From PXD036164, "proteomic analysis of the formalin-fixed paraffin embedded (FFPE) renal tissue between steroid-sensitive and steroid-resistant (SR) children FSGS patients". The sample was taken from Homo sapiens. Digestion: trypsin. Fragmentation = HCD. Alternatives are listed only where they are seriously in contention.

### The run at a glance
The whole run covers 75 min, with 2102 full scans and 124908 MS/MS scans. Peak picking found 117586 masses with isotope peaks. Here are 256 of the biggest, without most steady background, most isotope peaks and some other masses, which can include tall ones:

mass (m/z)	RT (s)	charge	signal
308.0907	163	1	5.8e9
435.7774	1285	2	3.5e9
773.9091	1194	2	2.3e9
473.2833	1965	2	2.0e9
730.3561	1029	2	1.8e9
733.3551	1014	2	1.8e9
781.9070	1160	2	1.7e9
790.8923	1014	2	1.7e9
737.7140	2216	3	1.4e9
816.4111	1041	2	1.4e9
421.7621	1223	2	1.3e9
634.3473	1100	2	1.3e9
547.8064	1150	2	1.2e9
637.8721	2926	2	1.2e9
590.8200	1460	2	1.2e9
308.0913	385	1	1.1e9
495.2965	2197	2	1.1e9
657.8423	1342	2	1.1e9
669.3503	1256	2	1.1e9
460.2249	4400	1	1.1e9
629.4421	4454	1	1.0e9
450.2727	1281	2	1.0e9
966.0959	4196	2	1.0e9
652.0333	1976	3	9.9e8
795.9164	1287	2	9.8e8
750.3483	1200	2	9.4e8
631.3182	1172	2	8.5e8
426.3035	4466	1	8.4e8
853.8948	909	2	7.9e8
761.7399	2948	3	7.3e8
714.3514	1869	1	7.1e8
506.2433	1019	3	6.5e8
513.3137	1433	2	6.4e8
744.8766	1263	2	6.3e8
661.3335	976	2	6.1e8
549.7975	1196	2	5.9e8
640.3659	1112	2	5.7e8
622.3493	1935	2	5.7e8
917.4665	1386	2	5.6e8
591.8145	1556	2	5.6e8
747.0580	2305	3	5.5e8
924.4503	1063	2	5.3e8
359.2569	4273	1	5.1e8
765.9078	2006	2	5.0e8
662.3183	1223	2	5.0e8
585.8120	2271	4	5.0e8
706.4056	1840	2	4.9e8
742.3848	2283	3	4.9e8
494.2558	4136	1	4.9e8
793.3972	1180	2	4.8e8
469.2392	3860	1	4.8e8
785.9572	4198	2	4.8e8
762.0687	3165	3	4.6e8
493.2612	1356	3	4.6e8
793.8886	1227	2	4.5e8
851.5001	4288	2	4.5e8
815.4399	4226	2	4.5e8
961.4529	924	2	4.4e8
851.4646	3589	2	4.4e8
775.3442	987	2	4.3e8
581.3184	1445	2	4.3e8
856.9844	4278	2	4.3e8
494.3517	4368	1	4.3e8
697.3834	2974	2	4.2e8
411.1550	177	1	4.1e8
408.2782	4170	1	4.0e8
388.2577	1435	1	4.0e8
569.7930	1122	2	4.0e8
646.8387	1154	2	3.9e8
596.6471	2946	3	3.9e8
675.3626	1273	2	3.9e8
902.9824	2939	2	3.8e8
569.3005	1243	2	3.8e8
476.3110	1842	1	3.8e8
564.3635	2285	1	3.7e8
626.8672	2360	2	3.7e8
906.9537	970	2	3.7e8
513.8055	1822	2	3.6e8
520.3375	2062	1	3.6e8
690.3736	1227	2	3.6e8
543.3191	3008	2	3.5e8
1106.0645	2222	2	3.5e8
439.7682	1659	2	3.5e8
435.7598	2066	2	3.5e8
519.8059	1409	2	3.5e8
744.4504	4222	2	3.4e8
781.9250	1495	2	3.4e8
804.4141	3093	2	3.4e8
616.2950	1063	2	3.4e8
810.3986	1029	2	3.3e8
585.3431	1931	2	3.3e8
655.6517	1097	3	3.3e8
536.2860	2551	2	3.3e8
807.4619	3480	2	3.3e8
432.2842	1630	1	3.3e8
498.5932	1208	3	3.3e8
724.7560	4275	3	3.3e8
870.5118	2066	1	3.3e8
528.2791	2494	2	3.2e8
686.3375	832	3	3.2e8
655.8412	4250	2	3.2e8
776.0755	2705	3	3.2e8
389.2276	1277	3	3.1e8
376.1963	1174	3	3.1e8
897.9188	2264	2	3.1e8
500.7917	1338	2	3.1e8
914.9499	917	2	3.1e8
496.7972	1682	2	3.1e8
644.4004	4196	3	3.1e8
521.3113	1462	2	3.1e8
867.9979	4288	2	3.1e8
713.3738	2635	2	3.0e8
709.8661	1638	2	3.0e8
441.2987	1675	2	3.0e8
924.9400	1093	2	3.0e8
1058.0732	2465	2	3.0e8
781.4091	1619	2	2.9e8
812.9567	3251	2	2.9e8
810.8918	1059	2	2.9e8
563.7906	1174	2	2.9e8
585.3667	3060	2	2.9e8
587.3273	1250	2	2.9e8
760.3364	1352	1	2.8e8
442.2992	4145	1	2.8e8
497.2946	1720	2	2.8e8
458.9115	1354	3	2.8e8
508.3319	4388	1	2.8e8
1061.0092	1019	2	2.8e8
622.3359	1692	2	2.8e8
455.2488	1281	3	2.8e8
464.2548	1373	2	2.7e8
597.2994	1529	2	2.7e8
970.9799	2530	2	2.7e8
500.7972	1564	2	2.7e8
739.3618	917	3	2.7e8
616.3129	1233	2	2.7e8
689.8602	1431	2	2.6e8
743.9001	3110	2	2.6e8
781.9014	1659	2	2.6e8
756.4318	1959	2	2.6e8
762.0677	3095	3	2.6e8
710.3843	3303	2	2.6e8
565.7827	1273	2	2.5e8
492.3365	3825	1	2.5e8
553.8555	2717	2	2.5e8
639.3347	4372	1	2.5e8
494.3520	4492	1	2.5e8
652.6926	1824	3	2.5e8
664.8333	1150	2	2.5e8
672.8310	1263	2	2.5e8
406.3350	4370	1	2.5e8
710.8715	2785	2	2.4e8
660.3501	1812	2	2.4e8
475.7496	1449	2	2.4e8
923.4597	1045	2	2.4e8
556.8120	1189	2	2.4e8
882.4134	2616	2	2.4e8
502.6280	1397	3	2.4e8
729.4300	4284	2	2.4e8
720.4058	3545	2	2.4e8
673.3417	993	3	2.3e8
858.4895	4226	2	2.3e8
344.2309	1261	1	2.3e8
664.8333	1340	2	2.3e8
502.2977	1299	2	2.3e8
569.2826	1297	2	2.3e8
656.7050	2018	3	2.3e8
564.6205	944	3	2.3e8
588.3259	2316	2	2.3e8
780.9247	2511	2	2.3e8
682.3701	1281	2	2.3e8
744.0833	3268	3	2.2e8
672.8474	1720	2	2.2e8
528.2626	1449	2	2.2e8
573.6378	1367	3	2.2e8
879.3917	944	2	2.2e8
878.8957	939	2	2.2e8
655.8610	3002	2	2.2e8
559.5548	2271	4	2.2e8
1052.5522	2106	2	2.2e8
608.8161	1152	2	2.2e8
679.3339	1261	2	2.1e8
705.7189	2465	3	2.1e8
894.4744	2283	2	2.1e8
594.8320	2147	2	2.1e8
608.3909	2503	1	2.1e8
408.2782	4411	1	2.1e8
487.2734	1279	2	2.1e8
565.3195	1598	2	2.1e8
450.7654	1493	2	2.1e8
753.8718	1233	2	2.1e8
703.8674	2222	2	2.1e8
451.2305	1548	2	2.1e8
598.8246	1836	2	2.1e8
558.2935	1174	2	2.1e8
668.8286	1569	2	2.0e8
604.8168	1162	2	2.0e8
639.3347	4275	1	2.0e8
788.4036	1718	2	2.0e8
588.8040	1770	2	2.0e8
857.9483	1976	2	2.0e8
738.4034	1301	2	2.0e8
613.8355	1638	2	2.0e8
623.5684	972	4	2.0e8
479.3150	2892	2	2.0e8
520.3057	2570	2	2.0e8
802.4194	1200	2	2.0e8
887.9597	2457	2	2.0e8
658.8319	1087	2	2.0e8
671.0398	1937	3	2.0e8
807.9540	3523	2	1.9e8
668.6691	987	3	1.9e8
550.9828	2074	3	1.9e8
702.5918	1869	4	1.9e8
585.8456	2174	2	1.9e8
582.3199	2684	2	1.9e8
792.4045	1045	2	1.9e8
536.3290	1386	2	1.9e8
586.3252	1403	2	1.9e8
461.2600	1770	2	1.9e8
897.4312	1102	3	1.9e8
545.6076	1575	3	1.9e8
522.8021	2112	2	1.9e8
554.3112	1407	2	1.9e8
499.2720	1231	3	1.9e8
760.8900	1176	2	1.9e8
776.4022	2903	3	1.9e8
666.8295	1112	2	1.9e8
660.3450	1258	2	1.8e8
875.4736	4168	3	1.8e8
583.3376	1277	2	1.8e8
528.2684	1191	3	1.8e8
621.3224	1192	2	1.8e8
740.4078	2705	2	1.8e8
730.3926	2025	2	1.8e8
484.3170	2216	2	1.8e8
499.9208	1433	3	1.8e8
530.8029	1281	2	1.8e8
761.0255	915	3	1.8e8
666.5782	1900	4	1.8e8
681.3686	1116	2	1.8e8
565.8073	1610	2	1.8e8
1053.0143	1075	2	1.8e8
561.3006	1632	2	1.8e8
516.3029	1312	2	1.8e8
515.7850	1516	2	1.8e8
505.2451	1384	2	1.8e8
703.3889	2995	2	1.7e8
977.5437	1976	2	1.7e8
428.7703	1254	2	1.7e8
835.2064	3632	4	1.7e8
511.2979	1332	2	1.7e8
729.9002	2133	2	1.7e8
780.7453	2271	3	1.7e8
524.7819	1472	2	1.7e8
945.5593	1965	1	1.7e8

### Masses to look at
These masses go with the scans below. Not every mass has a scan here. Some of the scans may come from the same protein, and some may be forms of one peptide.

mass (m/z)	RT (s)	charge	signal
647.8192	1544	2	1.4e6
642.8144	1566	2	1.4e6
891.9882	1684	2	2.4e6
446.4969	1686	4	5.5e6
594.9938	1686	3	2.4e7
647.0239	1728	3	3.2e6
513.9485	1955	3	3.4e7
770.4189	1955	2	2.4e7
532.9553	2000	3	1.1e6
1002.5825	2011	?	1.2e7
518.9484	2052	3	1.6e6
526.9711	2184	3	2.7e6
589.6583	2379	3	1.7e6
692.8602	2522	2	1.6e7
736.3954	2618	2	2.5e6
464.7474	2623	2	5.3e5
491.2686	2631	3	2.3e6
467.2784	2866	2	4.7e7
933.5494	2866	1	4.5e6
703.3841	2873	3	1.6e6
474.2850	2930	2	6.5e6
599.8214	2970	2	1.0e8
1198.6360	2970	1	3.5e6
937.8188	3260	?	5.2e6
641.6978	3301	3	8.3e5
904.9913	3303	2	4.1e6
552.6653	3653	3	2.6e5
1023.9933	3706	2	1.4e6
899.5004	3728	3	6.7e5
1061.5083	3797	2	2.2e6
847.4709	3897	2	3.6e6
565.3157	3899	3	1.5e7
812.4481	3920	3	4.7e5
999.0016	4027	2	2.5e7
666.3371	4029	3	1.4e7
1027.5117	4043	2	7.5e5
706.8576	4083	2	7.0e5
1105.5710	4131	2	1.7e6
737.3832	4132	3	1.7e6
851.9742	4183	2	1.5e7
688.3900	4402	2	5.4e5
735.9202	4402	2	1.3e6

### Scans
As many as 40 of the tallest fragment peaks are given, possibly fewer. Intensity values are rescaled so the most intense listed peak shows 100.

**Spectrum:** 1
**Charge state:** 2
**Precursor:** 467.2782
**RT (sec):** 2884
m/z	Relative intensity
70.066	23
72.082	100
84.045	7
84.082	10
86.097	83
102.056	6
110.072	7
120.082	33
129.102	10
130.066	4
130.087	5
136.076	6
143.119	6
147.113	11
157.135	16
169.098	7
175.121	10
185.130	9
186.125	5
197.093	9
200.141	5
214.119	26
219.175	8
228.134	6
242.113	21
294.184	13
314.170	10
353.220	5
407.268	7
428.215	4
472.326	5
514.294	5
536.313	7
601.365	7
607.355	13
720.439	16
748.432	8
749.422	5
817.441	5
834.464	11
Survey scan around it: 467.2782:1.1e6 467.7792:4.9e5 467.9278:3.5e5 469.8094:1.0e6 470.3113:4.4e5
Suggested sequence: VNLAELFK, probability 99%
From: Peroxiredoxin-5, mitochondrial (PRDX5, P30044)
Assigned peaks:
* 147.113 = y1
* 294.184 = y2
* 407.268 = y3
* 536.313 = y4
* 607.355 = y5
* 720.439 = y6
* 834.464 = y7
* 214.119 = b2
* 129.102 = y1-H2O
* 130.087 = y1-NH3
* 817.441 = y7-NH3
* 197.093 = b2-NH3
* 186.125 = a2
* 157.135 = internal LA-CO
* 185.130 = internal LA
* 200.141 = internal NL-CO
* 228.134 = internal NL
* 428.215 = internal NLAE
* 72.082 = immonium V
* 84.045 = immonium E-H2O
* 84.082 = immonium K-NH3
* 86.097 = immonium L/I
* 102.056 = immonium E
* 120.082 = immonium F

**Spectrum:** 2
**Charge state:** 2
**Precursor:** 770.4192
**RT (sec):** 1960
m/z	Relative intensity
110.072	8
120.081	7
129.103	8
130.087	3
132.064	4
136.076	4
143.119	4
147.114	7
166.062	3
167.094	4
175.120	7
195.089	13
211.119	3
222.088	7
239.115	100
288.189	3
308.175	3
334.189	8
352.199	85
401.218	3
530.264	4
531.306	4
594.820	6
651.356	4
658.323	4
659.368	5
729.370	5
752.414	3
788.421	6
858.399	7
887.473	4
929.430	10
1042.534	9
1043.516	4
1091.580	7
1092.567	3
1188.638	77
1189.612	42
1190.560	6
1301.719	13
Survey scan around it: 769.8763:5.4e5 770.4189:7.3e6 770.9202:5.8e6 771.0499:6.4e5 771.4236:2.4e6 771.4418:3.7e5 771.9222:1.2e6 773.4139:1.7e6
Suggested sequence: THLPGFVEQAEALK, probability 99%
From: Peroxiredoxin-5, mitochondrial (PRDX5, P30044)
Assigned peaks:
* 147.114 = y1
* 788.421 = y7
* 1091.580 = y10
* 1188.638 = y11
* 594.820 = y11++
* 1301.719 = y12
* 651.356 = y12++
* 239.115 = b2
* 352.199 = b3
* 752.414 = b7
* 129.103 = y1-H2O
* 130.087 = y1-NH3
* 334.189 = b3-H2O
* 211.119 = a2
* 401.218 = internal PGFV
* 530.264 = internal PGFVE
* 658.323 = internal PGFVEQ
* 110.072 = immonium H
* 120.081 = immonium F

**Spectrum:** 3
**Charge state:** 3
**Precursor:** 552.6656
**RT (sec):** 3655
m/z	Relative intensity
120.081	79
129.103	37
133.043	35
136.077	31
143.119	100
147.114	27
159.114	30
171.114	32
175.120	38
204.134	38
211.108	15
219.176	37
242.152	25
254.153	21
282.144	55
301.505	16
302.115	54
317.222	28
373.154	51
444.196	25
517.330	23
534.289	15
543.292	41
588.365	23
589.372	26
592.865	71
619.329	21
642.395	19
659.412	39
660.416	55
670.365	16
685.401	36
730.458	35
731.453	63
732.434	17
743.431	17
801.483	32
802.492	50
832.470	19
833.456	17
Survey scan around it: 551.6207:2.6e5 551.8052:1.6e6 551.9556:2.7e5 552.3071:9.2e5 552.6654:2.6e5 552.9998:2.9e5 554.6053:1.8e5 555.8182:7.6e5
Suggested sequence: GLAMVPLK(+14.02)FPVGLGSR, probability 40%
From: Aldehyde oxidase (AOX1, Q06278), if the peptide is right
Assigned peaks:
* 175.120 = y1
* 685.401 = y7
* 832.470 = y8
* 592.865 = y11++
* 642.395 = y12++
* 743.431 = y14++
* 171.114 = b2
* 242.152 = b3
* 732.434 = b15-H2O++
* 143.119 = a2
* 254.153 = internal PVG
* 120.081 = immonium F

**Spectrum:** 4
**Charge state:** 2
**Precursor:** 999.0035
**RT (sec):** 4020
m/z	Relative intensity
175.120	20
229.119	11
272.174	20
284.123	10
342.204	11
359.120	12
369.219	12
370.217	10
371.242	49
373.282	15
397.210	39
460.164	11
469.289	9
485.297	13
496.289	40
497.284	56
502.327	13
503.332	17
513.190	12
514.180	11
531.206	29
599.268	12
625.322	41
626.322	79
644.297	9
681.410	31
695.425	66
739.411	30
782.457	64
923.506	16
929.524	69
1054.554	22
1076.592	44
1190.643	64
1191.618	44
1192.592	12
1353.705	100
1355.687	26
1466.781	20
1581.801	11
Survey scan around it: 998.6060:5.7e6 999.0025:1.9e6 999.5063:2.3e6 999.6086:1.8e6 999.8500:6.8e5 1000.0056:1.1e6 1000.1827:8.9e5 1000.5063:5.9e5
Suggested sequence: ATENDIYNFFSPLNPVR, probability 99%
From: Heterogeneous nuclear ribonucleoprotein H (HNRNPH1, P31943) (or a close relative)
Assigned peaks:
* 175.120 = y1
* 371.242 = y3
* 695.425 = y6
* 782.457 = y7
* 929.524 = y8
* 1076.592 = y9
* 1190.643 = y10
* 1353.705 = y11
* 1466.781 = y12
* 1581.801 = y13
* 531.206 = b5
* 644.297 = b6
* 284.123 = b3-H2O
* 513.190 = b5-H2O
* 514.180 = b5-NH3
* 229.119 = internal DI
* 359.120 = internal END

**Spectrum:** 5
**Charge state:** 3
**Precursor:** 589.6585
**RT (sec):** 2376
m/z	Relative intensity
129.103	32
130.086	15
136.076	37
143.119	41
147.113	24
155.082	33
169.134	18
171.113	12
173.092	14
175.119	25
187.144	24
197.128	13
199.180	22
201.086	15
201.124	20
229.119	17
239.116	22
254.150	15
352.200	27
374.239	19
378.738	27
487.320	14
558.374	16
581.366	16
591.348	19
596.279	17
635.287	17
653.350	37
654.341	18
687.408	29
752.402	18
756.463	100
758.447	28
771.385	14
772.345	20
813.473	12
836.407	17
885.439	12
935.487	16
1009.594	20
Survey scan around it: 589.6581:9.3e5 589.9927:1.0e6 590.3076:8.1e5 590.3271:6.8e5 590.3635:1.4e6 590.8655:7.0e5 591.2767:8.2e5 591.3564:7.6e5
Relative to scan 2, this peptide measures about 227.13 Da heavier. Shared peaks include that scan's b2, b3, b7 and y1.
Suggested sequence: THLPGFVEQAEALK(+27.99)AK, probability 90%
From: Peroxiredoxin-5, mitochondrial (PRDX5, P30044)
Assigned peaks:
* 147.113 = y1
* 374.239 = y3
* 487.320 = y4
* 558.374 = y5
* 687.408 = y6
* 758.447 = y7
* 239.116 = b2
* 352.200 = b3
* 653.350 = b6
* 752.402 = b7
* 129.103 = y1-H2O
* 130.086 = y1-NH3
* 201.124 = y2-NH3

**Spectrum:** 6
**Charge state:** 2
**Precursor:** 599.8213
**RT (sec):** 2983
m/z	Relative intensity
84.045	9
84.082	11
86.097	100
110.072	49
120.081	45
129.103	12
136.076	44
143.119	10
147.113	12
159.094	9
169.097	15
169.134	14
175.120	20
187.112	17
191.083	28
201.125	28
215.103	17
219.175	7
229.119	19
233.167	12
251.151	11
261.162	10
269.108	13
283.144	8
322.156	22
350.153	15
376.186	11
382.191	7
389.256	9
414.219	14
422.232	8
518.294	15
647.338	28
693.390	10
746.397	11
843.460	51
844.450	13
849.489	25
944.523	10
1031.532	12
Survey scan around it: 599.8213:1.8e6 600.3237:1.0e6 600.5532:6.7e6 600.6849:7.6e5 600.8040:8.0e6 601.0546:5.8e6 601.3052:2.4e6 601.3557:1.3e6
Suggested sequence: YWGVASFLQK, probability 90%
From: Retinol-binding protein 4 (RBP4, P02753)
Assigned peaks:
* 147.113 = y1
* 693.390 = y6
* 849.489 = y8
* 518.294 = y9++
* 350.153 = b2
* 129.103 = y1-H2O
* 322.156 = a2
* 414.219 = internal WGVA
* 84.045 = immonium Q-NH3
* 84.082 = immonium K-NH3
* 86.097 = immonium L/I
* 120.081 = immonium F
* 136.076 = immonium Y
* 159.094 = immonium W

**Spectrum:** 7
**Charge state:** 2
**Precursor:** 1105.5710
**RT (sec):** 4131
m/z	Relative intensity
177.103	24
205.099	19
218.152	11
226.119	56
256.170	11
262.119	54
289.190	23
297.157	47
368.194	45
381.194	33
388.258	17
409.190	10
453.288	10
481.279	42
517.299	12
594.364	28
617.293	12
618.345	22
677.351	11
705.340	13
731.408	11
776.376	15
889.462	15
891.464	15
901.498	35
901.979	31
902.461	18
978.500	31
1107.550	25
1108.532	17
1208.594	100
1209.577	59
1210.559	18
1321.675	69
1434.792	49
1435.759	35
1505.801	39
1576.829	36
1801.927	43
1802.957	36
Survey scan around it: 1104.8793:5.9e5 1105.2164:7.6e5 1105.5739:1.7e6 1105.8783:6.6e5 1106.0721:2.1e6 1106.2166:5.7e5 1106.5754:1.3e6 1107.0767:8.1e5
Suggested sequence: GFGFPQAALITESC(+57.02)ITEVAAK, probability 99%
From: Aldehyde oxidase (AOX1, Q06278)
Assigned peaks:
* 218.152 = y2
* 289.190 = y3
* 388.258 = y4
* 517.299 = y5
* 618.345 = y6
* 891.464 = y8
* 978.500 = y9
* 1107.550 = y10
* 1208.594 = y11
* 1321.675 = y12
* 1505.801 = y14
* 1576.829 = y15
* 1801.927 = y17
* 205.099 = b2
* 262.119 = b3
* 409.190 = b4
* 705.340 = b7
* 776.376 = b8
* 889.462 = b9
* 177.103 = a2
* 381.194 = a4
* 226.119 = internal PQ
* 297.157 = internal PQA
* 368.194 = internal PQAA
* 481.279 = internal PQAAL
* 594.364 = internal PQAALI

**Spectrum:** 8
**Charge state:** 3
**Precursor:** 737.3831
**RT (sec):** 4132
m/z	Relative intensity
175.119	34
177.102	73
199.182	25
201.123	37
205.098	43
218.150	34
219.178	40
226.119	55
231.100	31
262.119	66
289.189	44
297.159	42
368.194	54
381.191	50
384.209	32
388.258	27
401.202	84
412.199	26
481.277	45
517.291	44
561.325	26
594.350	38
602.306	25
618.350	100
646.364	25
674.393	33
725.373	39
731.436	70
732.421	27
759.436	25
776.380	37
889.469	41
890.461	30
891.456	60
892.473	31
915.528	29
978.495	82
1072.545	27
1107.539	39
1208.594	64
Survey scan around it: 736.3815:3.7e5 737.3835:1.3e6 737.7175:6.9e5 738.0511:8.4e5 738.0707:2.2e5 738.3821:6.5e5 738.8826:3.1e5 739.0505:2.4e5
Same neutral mass as scan 7, in a different charge state and at about the same time. Shared peaks include that scan's y3, y4, y5, y6, y8, y9, y10 and y11.
Suggested sequence: GFGFPQAALITESC(+57.02)ITEVAAK, probability 99%
From: Aldehyde oxidase (AOX1, Q06278)
Assigned peaks:
* 218.150 = y2
* 289.189 = y3
* 388.258 = y4
* 517.291 = y5
* 618.350 = y6
* 731.436 = y7
* 891.456 = y8
* 978.495 = y9
* 1107.539 = y10
* 1208.594 = y11
* 205.098 = b2
* 262.119 = b3
* 776.380 = b8
* 889.469 = b9
* 201.123 = y2-NH3
* 892.473 = y17-H2O++
* 177.102 = a2
* 226.119 = internal PQ
* 231.100 = internal TE
* 297.159 = internal PQA
* 368.194 = internal PQAA
* 401.202 = internal TEVA
* 481.277 = internal PQAAL

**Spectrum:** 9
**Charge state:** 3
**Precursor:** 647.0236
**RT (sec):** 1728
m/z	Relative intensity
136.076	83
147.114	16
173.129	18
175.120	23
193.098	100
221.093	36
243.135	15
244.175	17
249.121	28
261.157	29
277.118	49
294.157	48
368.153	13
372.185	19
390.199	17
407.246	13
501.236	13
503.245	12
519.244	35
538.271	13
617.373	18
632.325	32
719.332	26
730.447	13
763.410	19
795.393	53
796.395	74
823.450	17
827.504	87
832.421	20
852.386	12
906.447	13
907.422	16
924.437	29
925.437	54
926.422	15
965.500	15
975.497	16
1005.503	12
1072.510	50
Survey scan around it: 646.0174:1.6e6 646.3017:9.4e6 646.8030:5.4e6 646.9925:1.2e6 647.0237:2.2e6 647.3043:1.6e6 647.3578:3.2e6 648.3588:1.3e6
Suggested sequence: K(+27.99)HLEINPDHPIVETLR, probability 85%
From: Heat shock protein HSP 90-beta (HSP90AB1, P08238)
Assigned peaks:
* 175.120 = y1
* 617.373 = y5
* 730.447 = y6
* 827.504 = y7
* 823.450 = y14++
* 294.157 = b2
* 407.246 = b3
* 763.410 = b6
* 975.497 = b8

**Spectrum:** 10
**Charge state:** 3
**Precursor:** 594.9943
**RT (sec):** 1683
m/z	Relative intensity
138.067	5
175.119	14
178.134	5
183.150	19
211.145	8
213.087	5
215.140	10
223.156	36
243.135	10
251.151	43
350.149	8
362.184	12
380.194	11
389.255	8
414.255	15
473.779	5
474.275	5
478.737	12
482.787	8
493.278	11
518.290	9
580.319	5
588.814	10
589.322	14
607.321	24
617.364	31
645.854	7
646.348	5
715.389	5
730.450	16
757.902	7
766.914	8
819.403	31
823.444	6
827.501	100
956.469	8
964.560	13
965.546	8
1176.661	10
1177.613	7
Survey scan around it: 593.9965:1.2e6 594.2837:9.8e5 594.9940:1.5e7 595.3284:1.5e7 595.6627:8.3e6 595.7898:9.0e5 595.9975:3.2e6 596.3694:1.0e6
Relative to scan 9, this peptide measures about 156.09 Da lighter. Shared peaks include that scan's y1, y5, y6, y7 and y14++. Shifted by that mass: scan 9's b3 to 251.151 (b2 here), b6 to 607.321 (b5 here), b8 to 819.403 (b7 here).
Suggested sequence: HLEINPDHPIVETLR, probability 99%
From: Heat shock protein HSP 90-beta (HSP90AB1, P08238)
Assigned peaks:
* 175.119 = y1
* 389.255 = y3
* 518.290 = y4
* 617.364 = y5
* 730.450 = y6
* 827.501 = y7
* 414.255 = y7++
* 964.560 = y8
* 482.787 = y8++
* 645.854 = y11++
* 766.914 = y13++
* 823.444 = y14++
* 251.151 = b2
* 380.194 = b3
* 493.278 = b4
* 607.321 = b5
* 819.403 = b7
* 956.469 = b8
* 478.737 = b8++
* 473.779 = y8-H2O++
* 474.275 = y8-NH3++
* 580.319 = y10-NH3++
* 757.902 = y13-H2O++
* 362.184 = b3-H2O
* 223.156 = a2
* 589.322 = prec-NH3+++
* 183.150 = internal PI-CO
* 211.145 = internal PI
* 213.087 = internal PD
* 215.140 = internal TL
* 243.135 = internal LE
* 350.149 = internal PDH

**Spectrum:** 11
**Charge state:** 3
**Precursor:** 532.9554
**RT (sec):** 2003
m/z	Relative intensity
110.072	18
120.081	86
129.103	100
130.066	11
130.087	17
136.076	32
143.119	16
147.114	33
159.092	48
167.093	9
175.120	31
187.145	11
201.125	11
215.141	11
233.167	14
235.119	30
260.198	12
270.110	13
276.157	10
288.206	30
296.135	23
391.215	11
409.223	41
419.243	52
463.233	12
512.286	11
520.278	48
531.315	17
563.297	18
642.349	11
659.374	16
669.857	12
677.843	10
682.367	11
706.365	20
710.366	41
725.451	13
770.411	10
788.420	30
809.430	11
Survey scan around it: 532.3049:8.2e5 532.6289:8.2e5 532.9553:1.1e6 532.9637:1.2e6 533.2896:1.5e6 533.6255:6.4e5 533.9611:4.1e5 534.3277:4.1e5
Suggested sequence: TH(+57.02)LPGFVEQAEALK, probability 45% or (+57.02)-THLPGFVEQAEALK, probability 30%
The doubt is over which residue is modified.
From: Peroxiredoxin-5, mitochondrial (PRDX5, P30044), if the peptide is right
Assigned peaks (best match):
* 147.114 = y1
* 260.198 = y2
* 531.315 = y5
* 659.374 = y6
* 788.420 = y7
* 296.135 = b2
* 409.223 = b3
* 563.297 = b5
* 710.366 = b6
* 809.430 = b7
* 129.103 = y1-H2O
* 130.087 = y1-NH3
* 642.349 = y6-NH3
* 770.411 = y7-H2O
* 391.215 = b3-H2O
* 682.367 = a6
* 110.072 = immonium H
* 120.081 = immonium F

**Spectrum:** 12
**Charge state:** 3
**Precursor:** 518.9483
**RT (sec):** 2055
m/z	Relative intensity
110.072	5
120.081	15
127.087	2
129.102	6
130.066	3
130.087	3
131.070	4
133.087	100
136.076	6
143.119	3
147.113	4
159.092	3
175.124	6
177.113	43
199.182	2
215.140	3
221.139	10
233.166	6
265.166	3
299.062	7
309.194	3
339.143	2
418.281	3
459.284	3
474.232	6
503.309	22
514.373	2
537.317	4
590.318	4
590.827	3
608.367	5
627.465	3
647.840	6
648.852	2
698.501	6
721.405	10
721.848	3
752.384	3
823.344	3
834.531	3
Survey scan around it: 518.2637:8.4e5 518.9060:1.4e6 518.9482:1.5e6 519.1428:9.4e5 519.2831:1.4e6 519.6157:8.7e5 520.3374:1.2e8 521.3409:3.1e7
Suggested sequence: IFDSEEILAGYK(+14.02)R, probability 35%
From: Asparagine--tRNA ligase, cytoplasmic (NARS1, O43776), if the peptide is right
Assigned peaks:
* 537.317 = y4
* 834.531 = y7
* 590.318 = y10++
* 647.840 = y11++
* 233.166 = a2
* 120.081 = immonium F
* 136.076 = immonium Y

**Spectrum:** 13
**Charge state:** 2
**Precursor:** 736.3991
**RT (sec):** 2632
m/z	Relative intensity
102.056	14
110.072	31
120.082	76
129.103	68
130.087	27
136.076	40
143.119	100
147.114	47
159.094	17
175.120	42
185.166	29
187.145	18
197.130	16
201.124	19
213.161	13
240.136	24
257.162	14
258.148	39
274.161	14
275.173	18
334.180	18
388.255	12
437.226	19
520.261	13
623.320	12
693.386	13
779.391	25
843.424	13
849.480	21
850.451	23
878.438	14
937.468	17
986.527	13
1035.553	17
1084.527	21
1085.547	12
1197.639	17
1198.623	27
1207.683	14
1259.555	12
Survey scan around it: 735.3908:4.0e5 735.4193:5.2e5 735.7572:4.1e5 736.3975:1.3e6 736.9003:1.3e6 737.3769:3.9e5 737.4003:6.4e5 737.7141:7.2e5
Compared with scan 6, the neutral mass is about 273.16 Da heavier. The peaks in common include that scan's y1, y6 and y8.
Suggested sequence: MK(+14.02)YWGVASFLQK, probability 90%
From: Retinol-binding protein 4 (RBP4, P02753)
Assigned peaks:
* 147.114 = y1
* 275.173 = y2
* 388.255 = y3
* 693.386 = y6
* 849.480 = y8
* 1035.553 = y9
* 1198.623 = y10
* 274.161 = b2
* 437.226 = b3
* 779.391 = b6
* 937.468 = b8
* 1084.527 = b9
* 129.103 = y1-H2O
* 130.087 = y1-NH3
* 257.162 = y2-H2O
* 258.148 = y2-NH3
* 120.082 = immonium F
* 136.076 = immonium Y
* 159.094 = immonium W

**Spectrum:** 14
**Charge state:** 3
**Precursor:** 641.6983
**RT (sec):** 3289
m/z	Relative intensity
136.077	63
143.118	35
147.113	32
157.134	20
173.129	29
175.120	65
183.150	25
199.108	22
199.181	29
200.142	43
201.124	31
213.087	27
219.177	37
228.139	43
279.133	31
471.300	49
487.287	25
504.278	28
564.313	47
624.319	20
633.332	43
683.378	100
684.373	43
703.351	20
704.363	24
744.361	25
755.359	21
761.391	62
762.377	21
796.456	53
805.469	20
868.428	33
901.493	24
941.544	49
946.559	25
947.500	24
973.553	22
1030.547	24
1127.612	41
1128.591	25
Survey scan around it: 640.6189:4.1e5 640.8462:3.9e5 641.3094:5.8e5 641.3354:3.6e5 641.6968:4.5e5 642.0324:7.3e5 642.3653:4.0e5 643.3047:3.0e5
Suggested sequence: no confident match

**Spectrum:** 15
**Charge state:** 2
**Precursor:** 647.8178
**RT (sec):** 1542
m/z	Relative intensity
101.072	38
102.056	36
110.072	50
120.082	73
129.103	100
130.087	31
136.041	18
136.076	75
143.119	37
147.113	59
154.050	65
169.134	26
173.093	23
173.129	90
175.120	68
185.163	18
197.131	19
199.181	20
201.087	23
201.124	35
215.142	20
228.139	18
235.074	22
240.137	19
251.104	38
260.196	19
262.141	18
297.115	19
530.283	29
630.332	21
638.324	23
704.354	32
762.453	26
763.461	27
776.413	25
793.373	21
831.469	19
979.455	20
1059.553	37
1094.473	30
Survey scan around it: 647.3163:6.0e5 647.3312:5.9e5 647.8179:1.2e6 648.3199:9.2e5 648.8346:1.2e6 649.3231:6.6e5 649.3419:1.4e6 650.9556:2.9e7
Suggested sequence: EANYIAEELDK, probability 90%
From: Kinesin-like protein KIF13B (KIF13B, Q9NQT8)
Assigned peaks:
* 147.113 = y1
* 262.141 = y2
* 704.354 = y6
* 201.087 = b2
* 129.103 = y1-H2O
* 130.087 = y1-NH3
* 297.115 = b3-H2O
* 102.056 = a1
* 173.093 = a2
* 136.076 = immonium Y

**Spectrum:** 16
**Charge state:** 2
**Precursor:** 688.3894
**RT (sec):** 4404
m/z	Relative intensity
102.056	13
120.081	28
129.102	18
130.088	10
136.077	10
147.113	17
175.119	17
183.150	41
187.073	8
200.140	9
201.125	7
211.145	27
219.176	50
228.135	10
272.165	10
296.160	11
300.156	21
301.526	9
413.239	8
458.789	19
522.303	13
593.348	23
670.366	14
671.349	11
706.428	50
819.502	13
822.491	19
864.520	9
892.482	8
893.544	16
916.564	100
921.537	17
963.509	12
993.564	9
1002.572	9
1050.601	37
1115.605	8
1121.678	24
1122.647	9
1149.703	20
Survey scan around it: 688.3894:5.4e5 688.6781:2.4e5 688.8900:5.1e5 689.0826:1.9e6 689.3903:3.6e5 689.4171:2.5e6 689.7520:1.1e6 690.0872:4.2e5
Suggested sequence: (+27.99)-TGIIAAVTAFAANK, probability 35%
From: Aldehyde oxidase (AOX1, Q06278), if the peptide is right
Assigned peaks:
* 147.113 = y1
* 892.482 = y9
* 963.509 = y10
* 187.073 = b2
* 300.156 = b3
* 413.239 = b4
* 1115.605 = b12
* 129.102 = y1-H2O
* 130.088 = y1-NH3
* 102.056 = a1
* 272.165 = a3
* 120.081 = immonium F

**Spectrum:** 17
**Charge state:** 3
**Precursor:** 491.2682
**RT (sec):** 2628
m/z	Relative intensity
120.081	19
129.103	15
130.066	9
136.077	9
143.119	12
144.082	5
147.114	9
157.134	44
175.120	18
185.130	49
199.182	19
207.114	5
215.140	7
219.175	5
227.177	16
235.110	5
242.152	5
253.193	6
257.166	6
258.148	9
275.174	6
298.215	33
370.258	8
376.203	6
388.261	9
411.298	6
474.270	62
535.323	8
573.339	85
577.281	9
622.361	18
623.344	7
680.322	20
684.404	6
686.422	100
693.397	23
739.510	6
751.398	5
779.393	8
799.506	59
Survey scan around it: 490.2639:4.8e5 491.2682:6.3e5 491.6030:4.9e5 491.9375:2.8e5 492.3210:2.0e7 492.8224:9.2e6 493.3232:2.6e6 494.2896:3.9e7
Same neutral mass as scan 13, at another charge and at about the same time. Recurring here: scan 13's b6, y1, y2, y3 and y6.
Suggested sequence: MK(+14.02)YWGVASFLQK, probability 85%
From: Retinol-binding protein 4 (RBP4, P02753)
Assigned peaks:
* 147.114 = y1
* 275.174 = y2
* 388.261 = y3
* 535.323 = y4
* 622.361 = y5
* 693.397 = y6
* 680.322 = b5
* 779.393 = b6
* 129.103 = y1-H2O
* 258.148 = y2-NH3
* 751.398 = a6
* 120.081 = immonium F
* 136.077 = immonium Y

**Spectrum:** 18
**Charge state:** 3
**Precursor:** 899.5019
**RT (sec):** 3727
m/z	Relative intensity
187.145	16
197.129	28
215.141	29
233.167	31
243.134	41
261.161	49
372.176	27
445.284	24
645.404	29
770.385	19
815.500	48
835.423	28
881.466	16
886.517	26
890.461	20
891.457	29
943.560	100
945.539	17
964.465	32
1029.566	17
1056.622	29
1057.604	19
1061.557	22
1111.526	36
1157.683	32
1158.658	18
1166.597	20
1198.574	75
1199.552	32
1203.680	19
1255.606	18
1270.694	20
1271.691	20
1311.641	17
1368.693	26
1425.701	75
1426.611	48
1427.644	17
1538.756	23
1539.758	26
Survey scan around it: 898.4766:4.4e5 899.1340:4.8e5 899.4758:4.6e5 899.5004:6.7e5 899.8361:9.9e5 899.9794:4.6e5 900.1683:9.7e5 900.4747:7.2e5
Suggested sequence: IEELSVVNHAYNGLTLGAGLSLAQVK, probability 90%
From: Aldehyde oxidase (AOX1, Q06278)
Assigned peaks:
* 445.284 = y4
* 645.404 = y6
* 815.500 = y8
* 943.560 = y10
* 1056.622 = y11
* 1157.683 = y12
* 243.134 = b2
* 372.176 = b3
* 1539.758 = b14
* 770.385 = b14++
* 1061.557 = b21-NH3++
* 215.141 = a2

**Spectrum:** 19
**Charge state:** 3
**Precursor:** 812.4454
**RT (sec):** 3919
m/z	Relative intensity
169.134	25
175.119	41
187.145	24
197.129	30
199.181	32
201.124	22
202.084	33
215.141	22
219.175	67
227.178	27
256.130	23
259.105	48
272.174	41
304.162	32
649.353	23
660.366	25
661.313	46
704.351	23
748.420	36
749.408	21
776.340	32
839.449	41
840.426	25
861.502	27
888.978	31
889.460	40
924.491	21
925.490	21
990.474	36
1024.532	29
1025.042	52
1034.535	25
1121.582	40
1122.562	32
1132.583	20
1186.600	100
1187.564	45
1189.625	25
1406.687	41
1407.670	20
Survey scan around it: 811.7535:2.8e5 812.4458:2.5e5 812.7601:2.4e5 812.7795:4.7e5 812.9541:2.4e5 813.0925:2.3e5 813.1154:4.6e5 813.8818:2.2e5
Suggested sequence: ATTLSNAVSSLASTGLSLTK(+14.02)VDER, probability 30% or ATTLSNAVSSLASTGLSLTKVD(+14.02)ER, probability 10%
The doubt is over which residue is modified.
From: Phosphatidylinositol-binding clathrin assembly protein (PICALM, Q13492), if the peptide is right
Assigned peaks (best match):
* 175.119 = y1
* 304.162 = y2
* 660.366 = y5
* 839.449 = y16++
* 888.978 = y17++
* 924.491 = y18++
* 1025.042 = y20++
* 256.130 = b3-H2O
* 1186.600 = b13-NH3
* 1122.562 = b23-NH3++

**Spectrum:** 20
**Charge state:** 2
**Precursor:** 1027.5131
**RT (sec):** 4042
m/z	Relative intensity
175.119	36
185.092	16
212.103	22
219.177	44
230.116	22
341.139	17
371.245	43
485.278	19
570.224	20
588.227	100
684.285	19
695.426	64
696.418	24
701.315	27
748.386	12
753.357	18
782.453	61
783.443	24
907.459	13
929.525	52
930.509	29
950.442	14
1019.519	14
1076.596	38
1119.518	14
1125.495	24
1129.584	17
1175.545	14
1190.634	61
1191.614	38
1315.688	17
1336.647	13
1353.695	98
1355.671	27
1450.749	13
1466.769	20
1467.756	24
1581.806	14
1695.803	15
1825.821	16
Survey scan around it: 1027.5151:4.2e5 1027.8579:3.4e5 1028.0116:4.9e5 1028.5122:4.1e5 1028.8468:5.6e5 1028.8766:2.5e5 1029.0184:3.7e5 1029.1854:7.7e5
Suggested sequence: (+57.02)-ATENDIYNFFSPLNPVR, probability 45%
From: Heterogeneous nuclear ribonucleoprotein H (HNRNPH1, P31943) (or a close relative), if the peptide is right
Assigned peaks:
* 175.119 = y1
* 371.245 = y3
* 485.278 = y4
* 695.426 = y6
* 782.453 = y7
* 929.525 = y8
* 1076.596 = y9
* 1190.634 = y10
* 1353.695 = y11
* 1466.769 = y12
* 1581.806 = y13
* 230.116 = b2
* 588.227 = b5
* 701.315 = b6
* 1125.495 = b9
* 1336.647 = y11-NH3
* 212.103 = b2-H2O
* 341.139 = b3-H2O
* 570.224 = b5-H2O
* 684.285 = b6-NH3
* 185.092 = internal SP

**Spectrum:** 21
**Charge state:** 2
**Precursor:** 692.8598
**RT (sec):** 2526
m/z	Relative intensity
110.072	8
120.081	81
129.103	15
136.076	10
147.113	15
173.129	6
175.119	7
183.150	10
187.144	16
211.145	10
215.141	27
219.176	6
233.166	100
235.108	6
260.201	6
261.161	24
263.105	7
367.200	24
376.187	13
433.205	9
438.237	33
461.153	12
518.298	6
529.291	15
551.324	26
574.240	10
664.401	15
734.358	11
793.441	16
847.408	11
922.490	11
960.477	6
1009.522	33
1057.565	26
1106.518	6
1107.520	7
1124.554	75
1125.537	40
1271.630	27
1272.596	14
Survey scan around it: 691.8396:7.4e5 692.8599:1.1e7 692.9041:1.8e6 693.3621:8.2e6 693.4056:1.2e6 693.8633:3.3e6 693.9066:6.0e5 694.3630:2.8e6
Suggested sequence: IFDSEEILAGYK, probability 99%
From: Asparagine--tRNA ligase, cytoplasmic (NARS1, O43776)
Assigned peaks:
* 147.113 = y1
* 367.200 = y3
* 438.237 = y4
* 551.324 = y5
* 664.401 = y6
* 793.441 = y7
* 922.490 = y8
* 1009.522 = y9
* 1124.554 = y10
* 1271.630 = y11
* 261.161 = b2
* 376.187 = b3
* 129.103 = y1-H2O
* 1106.518 = y10-H2O
* 1107.520 = y10-NH3
* 233.166 = a2
* 235.108 = internal FD-CO
* 263.105 = internal FD
* 461.153 = internal DSEE
* 120.081 = immonium F
* 136.076 = immonium Y

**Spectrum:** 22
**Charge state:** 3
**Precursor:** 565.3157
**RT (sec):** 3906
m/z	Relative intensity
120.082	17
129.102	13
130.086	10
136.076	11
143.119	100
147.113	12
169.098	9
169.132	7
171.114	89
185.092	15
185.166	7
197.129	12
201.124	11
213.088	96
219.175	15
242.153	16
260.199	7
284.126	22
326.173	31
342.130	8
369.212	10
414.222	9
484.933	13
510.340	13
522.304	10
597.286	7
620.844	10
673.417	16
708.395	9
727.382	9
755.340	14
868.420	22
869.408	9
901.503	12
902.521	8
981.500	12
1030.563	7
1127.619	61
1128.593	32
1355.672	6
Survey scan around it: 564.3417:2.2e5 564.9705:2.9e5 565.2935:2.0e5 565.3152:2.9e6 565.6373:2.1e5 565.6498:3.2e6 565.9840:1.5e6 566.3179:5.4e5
Suggested sequence: GLAPDLPEDLYHLIK, probability 99%
From: Small ribosomal subunit protein uS15 (RPS13, P62277)
Assigned peaks:
* 147.113 = y1
* 260.199 = y2
* 510.340 = y4
* 673.417 = y5
* 901.503 = y7
* 1030.563 = y8
* 1127.619 = y9
* 620.844 = y10++
* 484.933 = y12+++
* 171.114 = b2
* 242.153 = b3
* 129.102 = y1-H2O
* 130.086 = y1-NH3
* 143.119 = a2
* 169.098 = internal AP
* 185.092 = internal PD-CO
* 213.088 = internal PD
* 284.126 = internal APD
* 326.173 = internal PDL
* 342.130 = internal PED
* 755.340 = internal PEDLYH
* 136.076 = immonium Y

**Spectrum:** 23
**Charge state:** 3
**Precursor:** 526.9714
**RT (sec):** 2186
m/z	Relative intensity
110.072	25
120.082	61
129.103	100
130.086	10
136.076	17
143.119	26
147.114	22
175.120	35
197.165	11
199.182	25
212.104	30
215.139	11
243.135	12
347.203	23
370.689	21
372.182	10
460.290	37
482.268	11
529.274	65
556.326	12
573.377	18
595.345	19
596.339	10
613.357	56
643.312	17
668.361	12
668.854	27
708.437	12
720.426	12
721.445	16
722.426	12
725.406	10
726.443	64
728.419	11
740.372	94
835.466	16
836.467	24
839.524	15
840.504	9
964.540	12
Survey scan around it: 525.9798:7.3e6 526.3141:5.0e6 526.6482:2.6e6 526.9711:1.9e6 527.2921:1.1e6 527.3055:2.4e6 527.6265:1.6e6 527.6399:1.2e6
Suggested sequence: ELK(+14.02)IDIIPNPQER, probability 65% or ELKID(+14.02)IIPNPQER, probability 20%
The doubt is over which residue is modified.
From: Heat shock protein HSP 90-beta (HSP90AB1, P08238) (or a close relative)
Assigned peaks (best match):
* 175.120 = y1
* 529.274 = y4
* 643.312 = y5
* 740.372 = y6
* 370.689 = y6++
* 243.135 = b2
* 613.357 = b5
* 726.443 = b6
* 839.524 = b7
* 595.345 = b5-H2O
* 708.437 = b6-H2O
* 215.139 = a2
* 212.104 = internal PN

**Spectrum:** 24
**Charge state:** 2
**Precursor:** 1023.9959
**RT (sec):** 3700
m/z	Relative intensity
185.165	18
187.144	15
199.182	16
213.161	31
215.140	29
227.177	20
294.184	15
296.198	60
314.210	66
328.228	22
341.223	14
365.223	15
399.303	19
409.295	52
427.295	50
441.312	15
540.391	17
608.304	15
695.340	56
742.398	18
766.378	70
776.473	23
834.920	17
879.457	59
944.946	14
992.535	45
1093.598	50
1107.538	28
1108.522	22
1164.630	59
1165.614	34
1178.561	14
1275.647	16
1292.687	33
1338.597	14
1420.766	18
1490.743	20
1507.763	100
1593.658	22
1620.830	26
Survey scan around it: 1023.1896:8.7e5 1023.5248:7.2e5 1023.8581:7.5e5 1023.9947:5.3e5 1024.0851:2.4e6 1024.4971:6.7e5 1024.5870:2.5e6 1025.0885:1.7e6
Suggested sequence: LLNLD(-18.01)GTC(+57.02)ADSYSFVFSR, probability 30% or LLNLDGT(-18.01)C(+57.02)ADSYSFVFSR, probability 10%
The doubt is over which residue is modified.
From: Retinol-binding protein 4 (RBP4, P02753), if the peptide is right
Assigned peaks (best match):
* 742.398 = y6
* 1107.538 = y9
* 1178.561 = y10
* 1338.597 = y11
* 227.177 = b2
* 341.223 = b3
* 199.182 = a2

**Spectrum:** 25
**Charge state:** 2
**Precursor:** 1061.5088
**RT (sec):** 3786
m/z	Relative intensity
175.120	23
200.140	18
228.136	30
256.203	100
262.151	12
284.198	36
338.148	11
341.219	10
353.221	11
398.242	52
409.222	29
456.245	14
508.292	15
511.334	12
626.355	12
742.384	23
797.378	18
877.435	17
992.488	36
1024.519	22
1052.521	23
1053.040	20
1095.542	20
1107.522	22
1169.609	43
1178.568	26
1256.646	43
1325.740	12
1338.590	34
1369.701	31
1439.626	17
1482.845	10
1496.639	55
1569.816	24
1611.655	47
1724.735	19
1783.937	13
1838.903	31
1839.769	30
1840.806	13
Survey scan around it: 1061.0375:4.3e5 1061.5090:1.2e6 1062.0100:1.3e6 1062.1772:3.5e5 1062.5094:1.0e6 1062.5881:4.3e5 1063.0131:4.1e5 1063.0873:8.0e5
Suggested sequence: (+57.02)-LLNLDGTC(+57.02)ADSYSFVFSR, probability 70%
From: Retinol-binding protein 4 (RBP4, P02753), if the peptide is right
Assigned peaks:
* 175.120 = y1
* 262.151 = y2
* 409.222 = y3
* 508.292 = y4
* 742.384 = y6
* 992.488 = y8
* 1107.522 = y9
* 1178.568 = y10
* 1338.590 = y11
* 1439.626 = y12
* 1496.639 = y13
* 1611.655 = y14
* 1724.735 = y15
* 284.198 = b2
* 398.242 = b3
* 511.334 = b4
* 626.355 = b5
* 256.203 = a2
* 200.140 = internal LN-CO
* 228.136 = internal LN
* 341.219 = internal LNL
* 456.245 = internal LNLD

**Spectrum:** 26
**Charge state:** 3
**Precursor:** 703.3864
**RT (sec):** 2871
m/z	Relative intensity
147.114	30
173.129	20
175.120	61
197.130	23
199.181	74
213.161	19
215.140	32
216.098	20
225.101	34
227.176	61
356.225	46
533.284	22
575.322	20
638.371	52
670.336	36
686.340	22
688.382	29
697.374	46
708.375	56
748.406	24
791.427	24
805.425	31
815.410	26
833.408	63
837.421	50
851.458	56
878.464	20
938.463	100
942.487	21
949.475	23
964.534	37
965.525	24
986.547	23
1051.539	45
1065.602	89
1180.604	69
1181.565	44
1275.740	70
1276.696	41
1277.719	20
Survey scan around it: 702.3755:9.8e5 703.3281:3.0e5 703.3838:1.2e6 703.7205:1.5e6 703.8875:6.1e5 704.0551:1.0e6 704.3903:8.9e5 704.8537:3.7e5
Suggested sequence: HSQFIGYPITLYLEK(+14.02)ER, probability 45% or HSQFIGYPITLYLEKE(+14.02)R, probability 15% or HSQFIGYPITLYLE(+14.02)KER, probability 15% or HSQFLGYPITLYLEK(+14.02)ER, probability 10%
From: Heat shock protein HSP 90-beta (HSP90AB1, P08238) (or a close relative)
Assigned peaks (best match):
* 175.120 = y1
* 575.322 = y4
* 851.458 = y6
* 964.534 = y7
* 1065.602 = y8
* 1275.740 = y10
* 638.371 = y10++
* 748.406 = y12++
* 225.101 = b2
* 670.336 = b6
* 833.408 = b7
* 697.374 = prec-H2O+++

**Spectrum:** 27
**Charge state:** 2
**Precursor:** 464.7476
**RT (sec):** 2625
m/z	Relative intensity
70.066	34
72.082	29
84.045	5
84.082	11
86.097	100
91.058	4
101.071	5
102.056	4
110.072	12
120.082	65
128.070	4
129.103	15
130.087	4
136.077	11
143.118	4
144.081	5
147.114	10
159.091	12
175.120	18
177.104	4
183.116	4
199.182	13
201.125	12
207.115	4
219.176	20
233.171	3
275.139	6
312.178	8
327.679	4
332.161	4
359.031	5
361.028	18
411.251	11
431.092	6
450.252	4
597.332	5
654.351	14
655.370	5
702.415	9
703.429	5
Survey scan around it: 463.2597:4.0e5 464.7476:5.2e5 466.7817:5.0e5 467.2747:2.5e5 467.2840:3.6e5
Suggested sequence: (+27.99)-VFGWVHR, probability 85%
From: Asparagine--tRNA ligase, cytoplasmic (NARS1, O43776)
Assigned peaks:
* 175.120 = y1
* 312.178 = y2
* 411.251 = y3
* 597.332 = y4
* 654.351 = y5
* 327.679 = y5++
* 128.070 = b1
* 275.139 = b2
* 332.161 = b3
* 72.082 = immonium V
* 110.072 = immonium H
* 120.082 = immonium F
* 159.091 = immonium W

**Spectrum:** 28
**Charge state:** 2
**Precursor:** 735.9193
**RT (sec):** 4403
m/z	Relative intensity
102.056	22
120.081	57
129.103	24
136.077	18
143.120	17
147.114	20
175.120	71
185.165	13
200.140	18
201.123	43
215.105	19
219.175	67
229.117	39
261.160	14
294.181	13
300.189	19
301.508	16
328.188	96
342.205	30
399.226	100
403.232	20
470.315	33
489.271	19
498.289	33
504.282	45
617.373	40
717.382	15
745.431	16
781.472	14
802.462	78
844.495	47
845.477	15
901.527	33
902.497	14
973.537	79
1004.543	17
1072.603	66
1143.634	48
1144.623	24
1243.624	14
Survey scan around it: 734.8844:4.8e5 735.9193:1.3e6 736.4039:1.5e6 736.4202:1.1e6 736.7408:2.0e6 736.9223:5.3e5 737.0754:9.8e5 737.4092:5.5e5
Suggested sequence: (+27.99)-SVLAVENLLTLDR, probability 85%
From: Kinesin-like protein KIF13B (KIF13B, Q9NQT8)
Assigned peaks:
* 175.120 = y1
* 403.232 = y3
* 504.282 = y4
* 617.373 = y5
* 844.495 = y7
* 973.537 = y8
* 1072.603 = y9
* 1143.634 = y10
* 215.105 = b2
* 328.188 = b3
* 399.226 = b4
* 498.289 = b5
* 300.189 = a3
* 201.123 = internal VE-CO
* 229.117 = internal VE
* 102.056 = immonium E

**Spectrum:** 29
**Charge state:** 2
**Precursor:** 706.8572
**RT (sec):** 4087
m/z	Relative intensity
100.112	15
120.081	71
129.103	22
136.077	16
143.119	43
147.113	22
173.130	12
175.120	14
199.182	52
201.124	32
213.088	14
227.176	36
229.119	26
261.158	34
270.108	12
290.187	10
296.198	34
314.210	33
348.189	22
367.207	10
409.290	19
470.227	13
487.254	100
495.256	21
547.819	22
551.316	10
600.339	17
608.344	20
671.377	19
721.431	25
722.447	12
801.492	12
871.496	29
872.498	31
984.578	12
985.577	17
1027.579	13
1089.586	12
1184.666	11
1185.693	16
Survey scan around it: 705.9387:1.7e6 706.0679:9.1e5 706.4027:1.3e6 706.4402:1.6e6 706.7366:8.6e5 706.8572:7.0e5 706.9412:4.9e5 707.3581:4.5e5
Suggested sequence: unknown

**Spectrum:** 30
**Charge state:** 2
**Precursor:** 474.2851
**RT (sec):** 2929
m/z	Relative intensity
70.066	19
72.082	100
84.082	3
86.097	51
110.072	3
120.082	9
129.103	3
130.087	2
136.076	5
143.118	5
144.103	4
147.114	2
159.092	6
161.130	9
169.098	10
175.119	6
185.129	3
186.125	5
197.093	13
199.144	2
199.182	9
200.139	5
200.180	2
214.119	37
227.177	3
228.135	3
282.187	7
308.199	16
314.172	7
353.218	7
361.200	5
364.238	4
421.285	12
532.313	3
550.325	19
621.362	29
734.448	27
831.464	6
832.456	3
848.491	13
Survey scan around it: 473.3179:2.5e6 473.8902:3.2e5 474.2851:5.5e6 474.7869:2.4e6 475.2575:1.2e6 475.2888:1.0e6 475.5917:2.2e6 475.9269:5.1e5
Suggested sequence: no reliable match

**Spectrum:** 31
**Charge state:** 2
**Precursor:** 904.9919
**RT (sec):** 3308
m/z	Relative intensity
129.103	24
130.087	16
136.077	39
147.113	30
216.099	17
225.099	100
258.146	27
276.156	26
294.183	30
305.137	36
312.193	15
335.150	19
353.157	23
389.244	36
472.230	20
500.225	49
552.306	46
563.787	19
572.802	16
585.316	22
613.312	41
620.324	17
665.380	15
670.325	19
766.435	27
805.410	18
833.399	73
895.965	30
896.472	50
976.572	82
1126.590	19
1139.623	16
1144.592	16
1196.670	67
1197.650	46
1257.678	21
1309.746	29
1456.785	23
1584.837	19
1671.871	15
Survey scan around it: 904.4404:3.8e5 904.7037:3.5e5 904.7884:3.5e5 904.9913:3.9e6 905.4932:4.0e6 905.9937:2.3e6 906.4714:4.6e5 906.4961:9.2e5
Suggested sequence: HSQFIGYPITLYLEK, probability 60% or HSQFLGYPITLYLEK, probability 35%
Mass alone cannot separate the I and L versions.
From: Heat shock protein HSP 90-beta (HSP90AB1, P08238) (or a close relative)
Assigned peaks (best match):
* 147.113 = y1
* 276.156 = y2
* 389.244 = y3
* 552.306 = y4
* 665.380 = y5
* 766.435 = y6
* 976.572 = y8
* 1139.623 = y9
* 1196.670 = y10
* 1309.746 = y11
* 1456.785 = y12
* 1584.837 = y13
* 1671.871 = y14
* 225.099 = b2
* 353.157 = b3
* 500.225 = b4
* 613.312 = b5
* 670.325 = b6
* 833.399 = b7
* 1144.592 = b10
* 572.802 = b10++
* 1257.678 = b11
* 129.103 = y1-H2O
* 130.087 = y1-NH3
* 258.146 = y2-H2O
* 335.150 = b3-H2O
* 1126.590 = b10-H2O
* 563.787 = b10-H2O++
* 620.324 = b11-H2O++
* 472.230 = a4
* 585.316 = a5
* 895.965 = prec-H2O++
* 896.472 = prec-NH3++
* 216.099 = internal SQ
* 294.183 = internal PIT-H2O
* 312.193 = internal PIT
* 136.077 = immonium Y

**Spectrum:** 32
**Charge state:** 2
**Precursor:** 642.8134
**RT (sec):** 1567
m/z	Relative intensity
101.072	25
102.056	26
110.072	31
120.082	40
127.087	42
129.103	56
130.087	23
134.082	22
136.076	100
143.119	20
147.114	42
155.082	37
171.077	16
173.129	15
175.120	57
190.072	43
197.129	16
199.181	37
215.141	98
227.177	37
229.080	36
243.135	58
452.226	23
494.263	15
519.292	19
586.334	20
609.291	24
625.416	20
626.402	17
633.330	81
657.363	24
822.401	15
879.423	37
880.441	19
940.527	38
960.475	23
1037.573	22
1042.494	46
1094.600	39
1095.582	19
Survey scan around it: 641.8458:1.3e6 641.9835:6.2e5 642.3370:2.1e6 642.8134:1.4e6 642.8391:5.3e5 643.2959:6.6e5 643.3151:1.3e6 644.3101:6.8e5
Suggested sequence: LEYGNVDEAFK, probability 99%
From: Aldehyde oxidase (AOX1, Q06278)
Assigned peaks:
* 147.114 = y1
* 494.263 = y4
* 609.291 = y5
* 822.401 = y7
* 879.423 = y8
* 1042.494 = y9
* 243.135 = b2
* 129.103 = y1-H2O
* 130.087 = y1-NH3
* 215.141 = a2
* 102.056 = immonium E
* 120.082 = immonium F
* 136.076 = immonium Y

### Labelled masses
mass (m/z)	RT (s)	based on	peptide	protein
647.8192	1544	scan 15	EANYIAEELDK	KIF13B
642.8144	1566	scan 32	LEYGNVDEAFK	AOX1
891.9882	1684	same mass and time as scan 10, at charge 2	HLEINPDHPIVETLR	HSP90AB1
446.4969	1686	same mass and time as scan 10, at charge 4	HLEINPDHPIVETLR	HSP90AB1
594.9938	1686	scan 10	HLEINPDHPIVETLR	HSP90AB1
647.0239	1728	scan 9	K(+27.99)HLEINPDHPIVETLR	HSP90AB1
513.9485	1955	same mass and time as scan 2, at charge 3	THLPGFVEQAEALK	PRDX5
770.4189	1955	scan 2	THLPGFVEQAEALK	PRDX5
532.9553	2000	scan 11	TH(+57.02)LPGFVEQAEALK (only a guess)	PRDX5, if the peptide is right
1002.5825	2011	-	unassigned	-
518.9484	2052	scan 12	IFDSEEILAGYK(+14.02)R (only a guess)	NARS1, if the peptide is right
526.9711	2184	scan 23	ELK(+14.02)IDIIPNPQER (site uncertain)	HSP90AB1 (or a close relative)
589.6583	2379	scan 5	THLPGFVEQAEALK(+27.99)AK	PRDX5
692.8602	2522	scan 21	IFDSEEILAGYK	NARS1
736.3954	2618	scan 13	MK(+14.02)YWGVASFLQK	RBP4
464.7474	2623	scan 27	(+27.99)-VFGWVHR	NARS1
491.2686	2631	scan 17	MK(+14.02)YWGVASFLQK	RBP4
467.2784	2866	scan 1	VNLAELFK	PRDX5
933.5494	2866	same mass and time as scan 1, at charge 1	VNLAELFK	PRDX5
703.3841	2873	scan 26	HSQFIGYPITLYLEK(+14.02)ER (site uncertain)	HSP90AB1 (or a close relative)
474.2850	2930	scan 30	unassigned	-
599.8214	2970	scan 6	YWGVASFLQK	RBP4
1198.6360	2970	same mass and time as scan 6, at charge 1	YWGVASFLQK	RBP4
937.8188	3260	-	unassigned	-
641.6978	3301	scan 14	unassigned	-
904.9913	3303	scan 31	HSQFIGYPITLYLEK (I or L uncertain)	HSP90AB1 (or a close relative)
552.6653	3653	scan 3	GLAMVPLK(+14.02)FPVGLGSR (only a guess)	AOX1, if the peptide is right
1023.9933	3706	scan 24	LLNLD(-18.01)GTC(+57.02)ADSYSFVFSR (only a guess)	RBP4, if the peptide is right
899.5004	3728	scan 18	IEELSVVNHAYNGLTLGAGLSLAQVK	AOX1
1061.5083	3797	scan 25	(+57.02)-LLNLDGTC(+57.02)ADSYSFVFSR (uncertain)	RBP4, if the peptide is right
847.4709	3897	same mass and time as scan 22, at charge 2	GLAPDLPEDLYHLIK	RPS13
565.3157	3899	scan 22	GLAPDLPEDLYHLIK	RPS13
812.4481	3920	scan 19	ATTLSNAVSSLASTGLSLTK(+14.02)VDER (only a guess)	PICALM, if the peptide is right
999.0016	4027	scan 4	ATENDIYNFFSPLNPVR	HNRNPH1 (or a close relative)
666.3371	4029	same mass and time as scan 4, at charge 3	ATENDIYNFFSPLNPVR	HNRNPH1 (or a close relative)
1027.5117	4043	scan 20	(+57.02)-ATENDIYNFFSPLNPVR (only a guess)	HNRNPH1 (or a close relative), if the peptide is right
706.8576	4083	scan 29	unassigned	-
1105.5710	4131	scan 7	GFGFPQAALITESC(+57.02)ITEVAAK	AOX1
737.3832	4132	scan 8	GFGFPQAALITESC(+57.02)ITEVAAK	AOX1
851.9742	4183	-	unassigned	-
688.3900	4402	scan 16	(+27.99)-TGIIAAVTAFAANK (only a guess)	AOX1, if the peptide is right
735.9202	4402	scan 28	(+27.99)-SVLAVENLLTLDR	KIF13B

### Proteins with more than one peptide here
- Scans 1, 2 and 5: 3 peptides of Peroxiredoxin-5, mitochondrial (PRDX5, P30044). These scans cover residues 76-83 and 103-118 of its 214 residues. Scan 11 may belong here too.
- Scans 6, 13 and 17: 2 peptides of Retinol-binding protein 4 (RBP4, P02753). These scans cover residues 106-117 of its 201 residues. Scans 24 and 25 may belong here too.
- Scans 7, 8, 18 and 32: 3 peptides of Aldehyde oxidase (AOX1, Q06278). These scans cover residues 291-316, 723-733 and 922-942 of its 1338 residues. Scans 3 and 16 may belong here too.
- Scans 9, 10, 23, 26 and 31: 5 peptides of Heat shock protein HSP 90-beta (HSP90AB1, P08238). These scans cover residues 70-82, 205-221 and 624-639 of its 724 residues. 3 of the peptides could also come from a close relative.
- Scans 15 and 28: 2 peptides of Kinesin-like protein KIF13B (KIF13B, Q9NQT8). These scans cover residues 699-709 and 1346-1358 of its 1826 residues.
- Scans 21 and 27: 2 peptides of Asparagine--tRNA ligase, cytoplasmic (NARS1, O43776). These scans cover residues 130-136 and 479-490 of its 548 residues. Scan 12 may belong here too.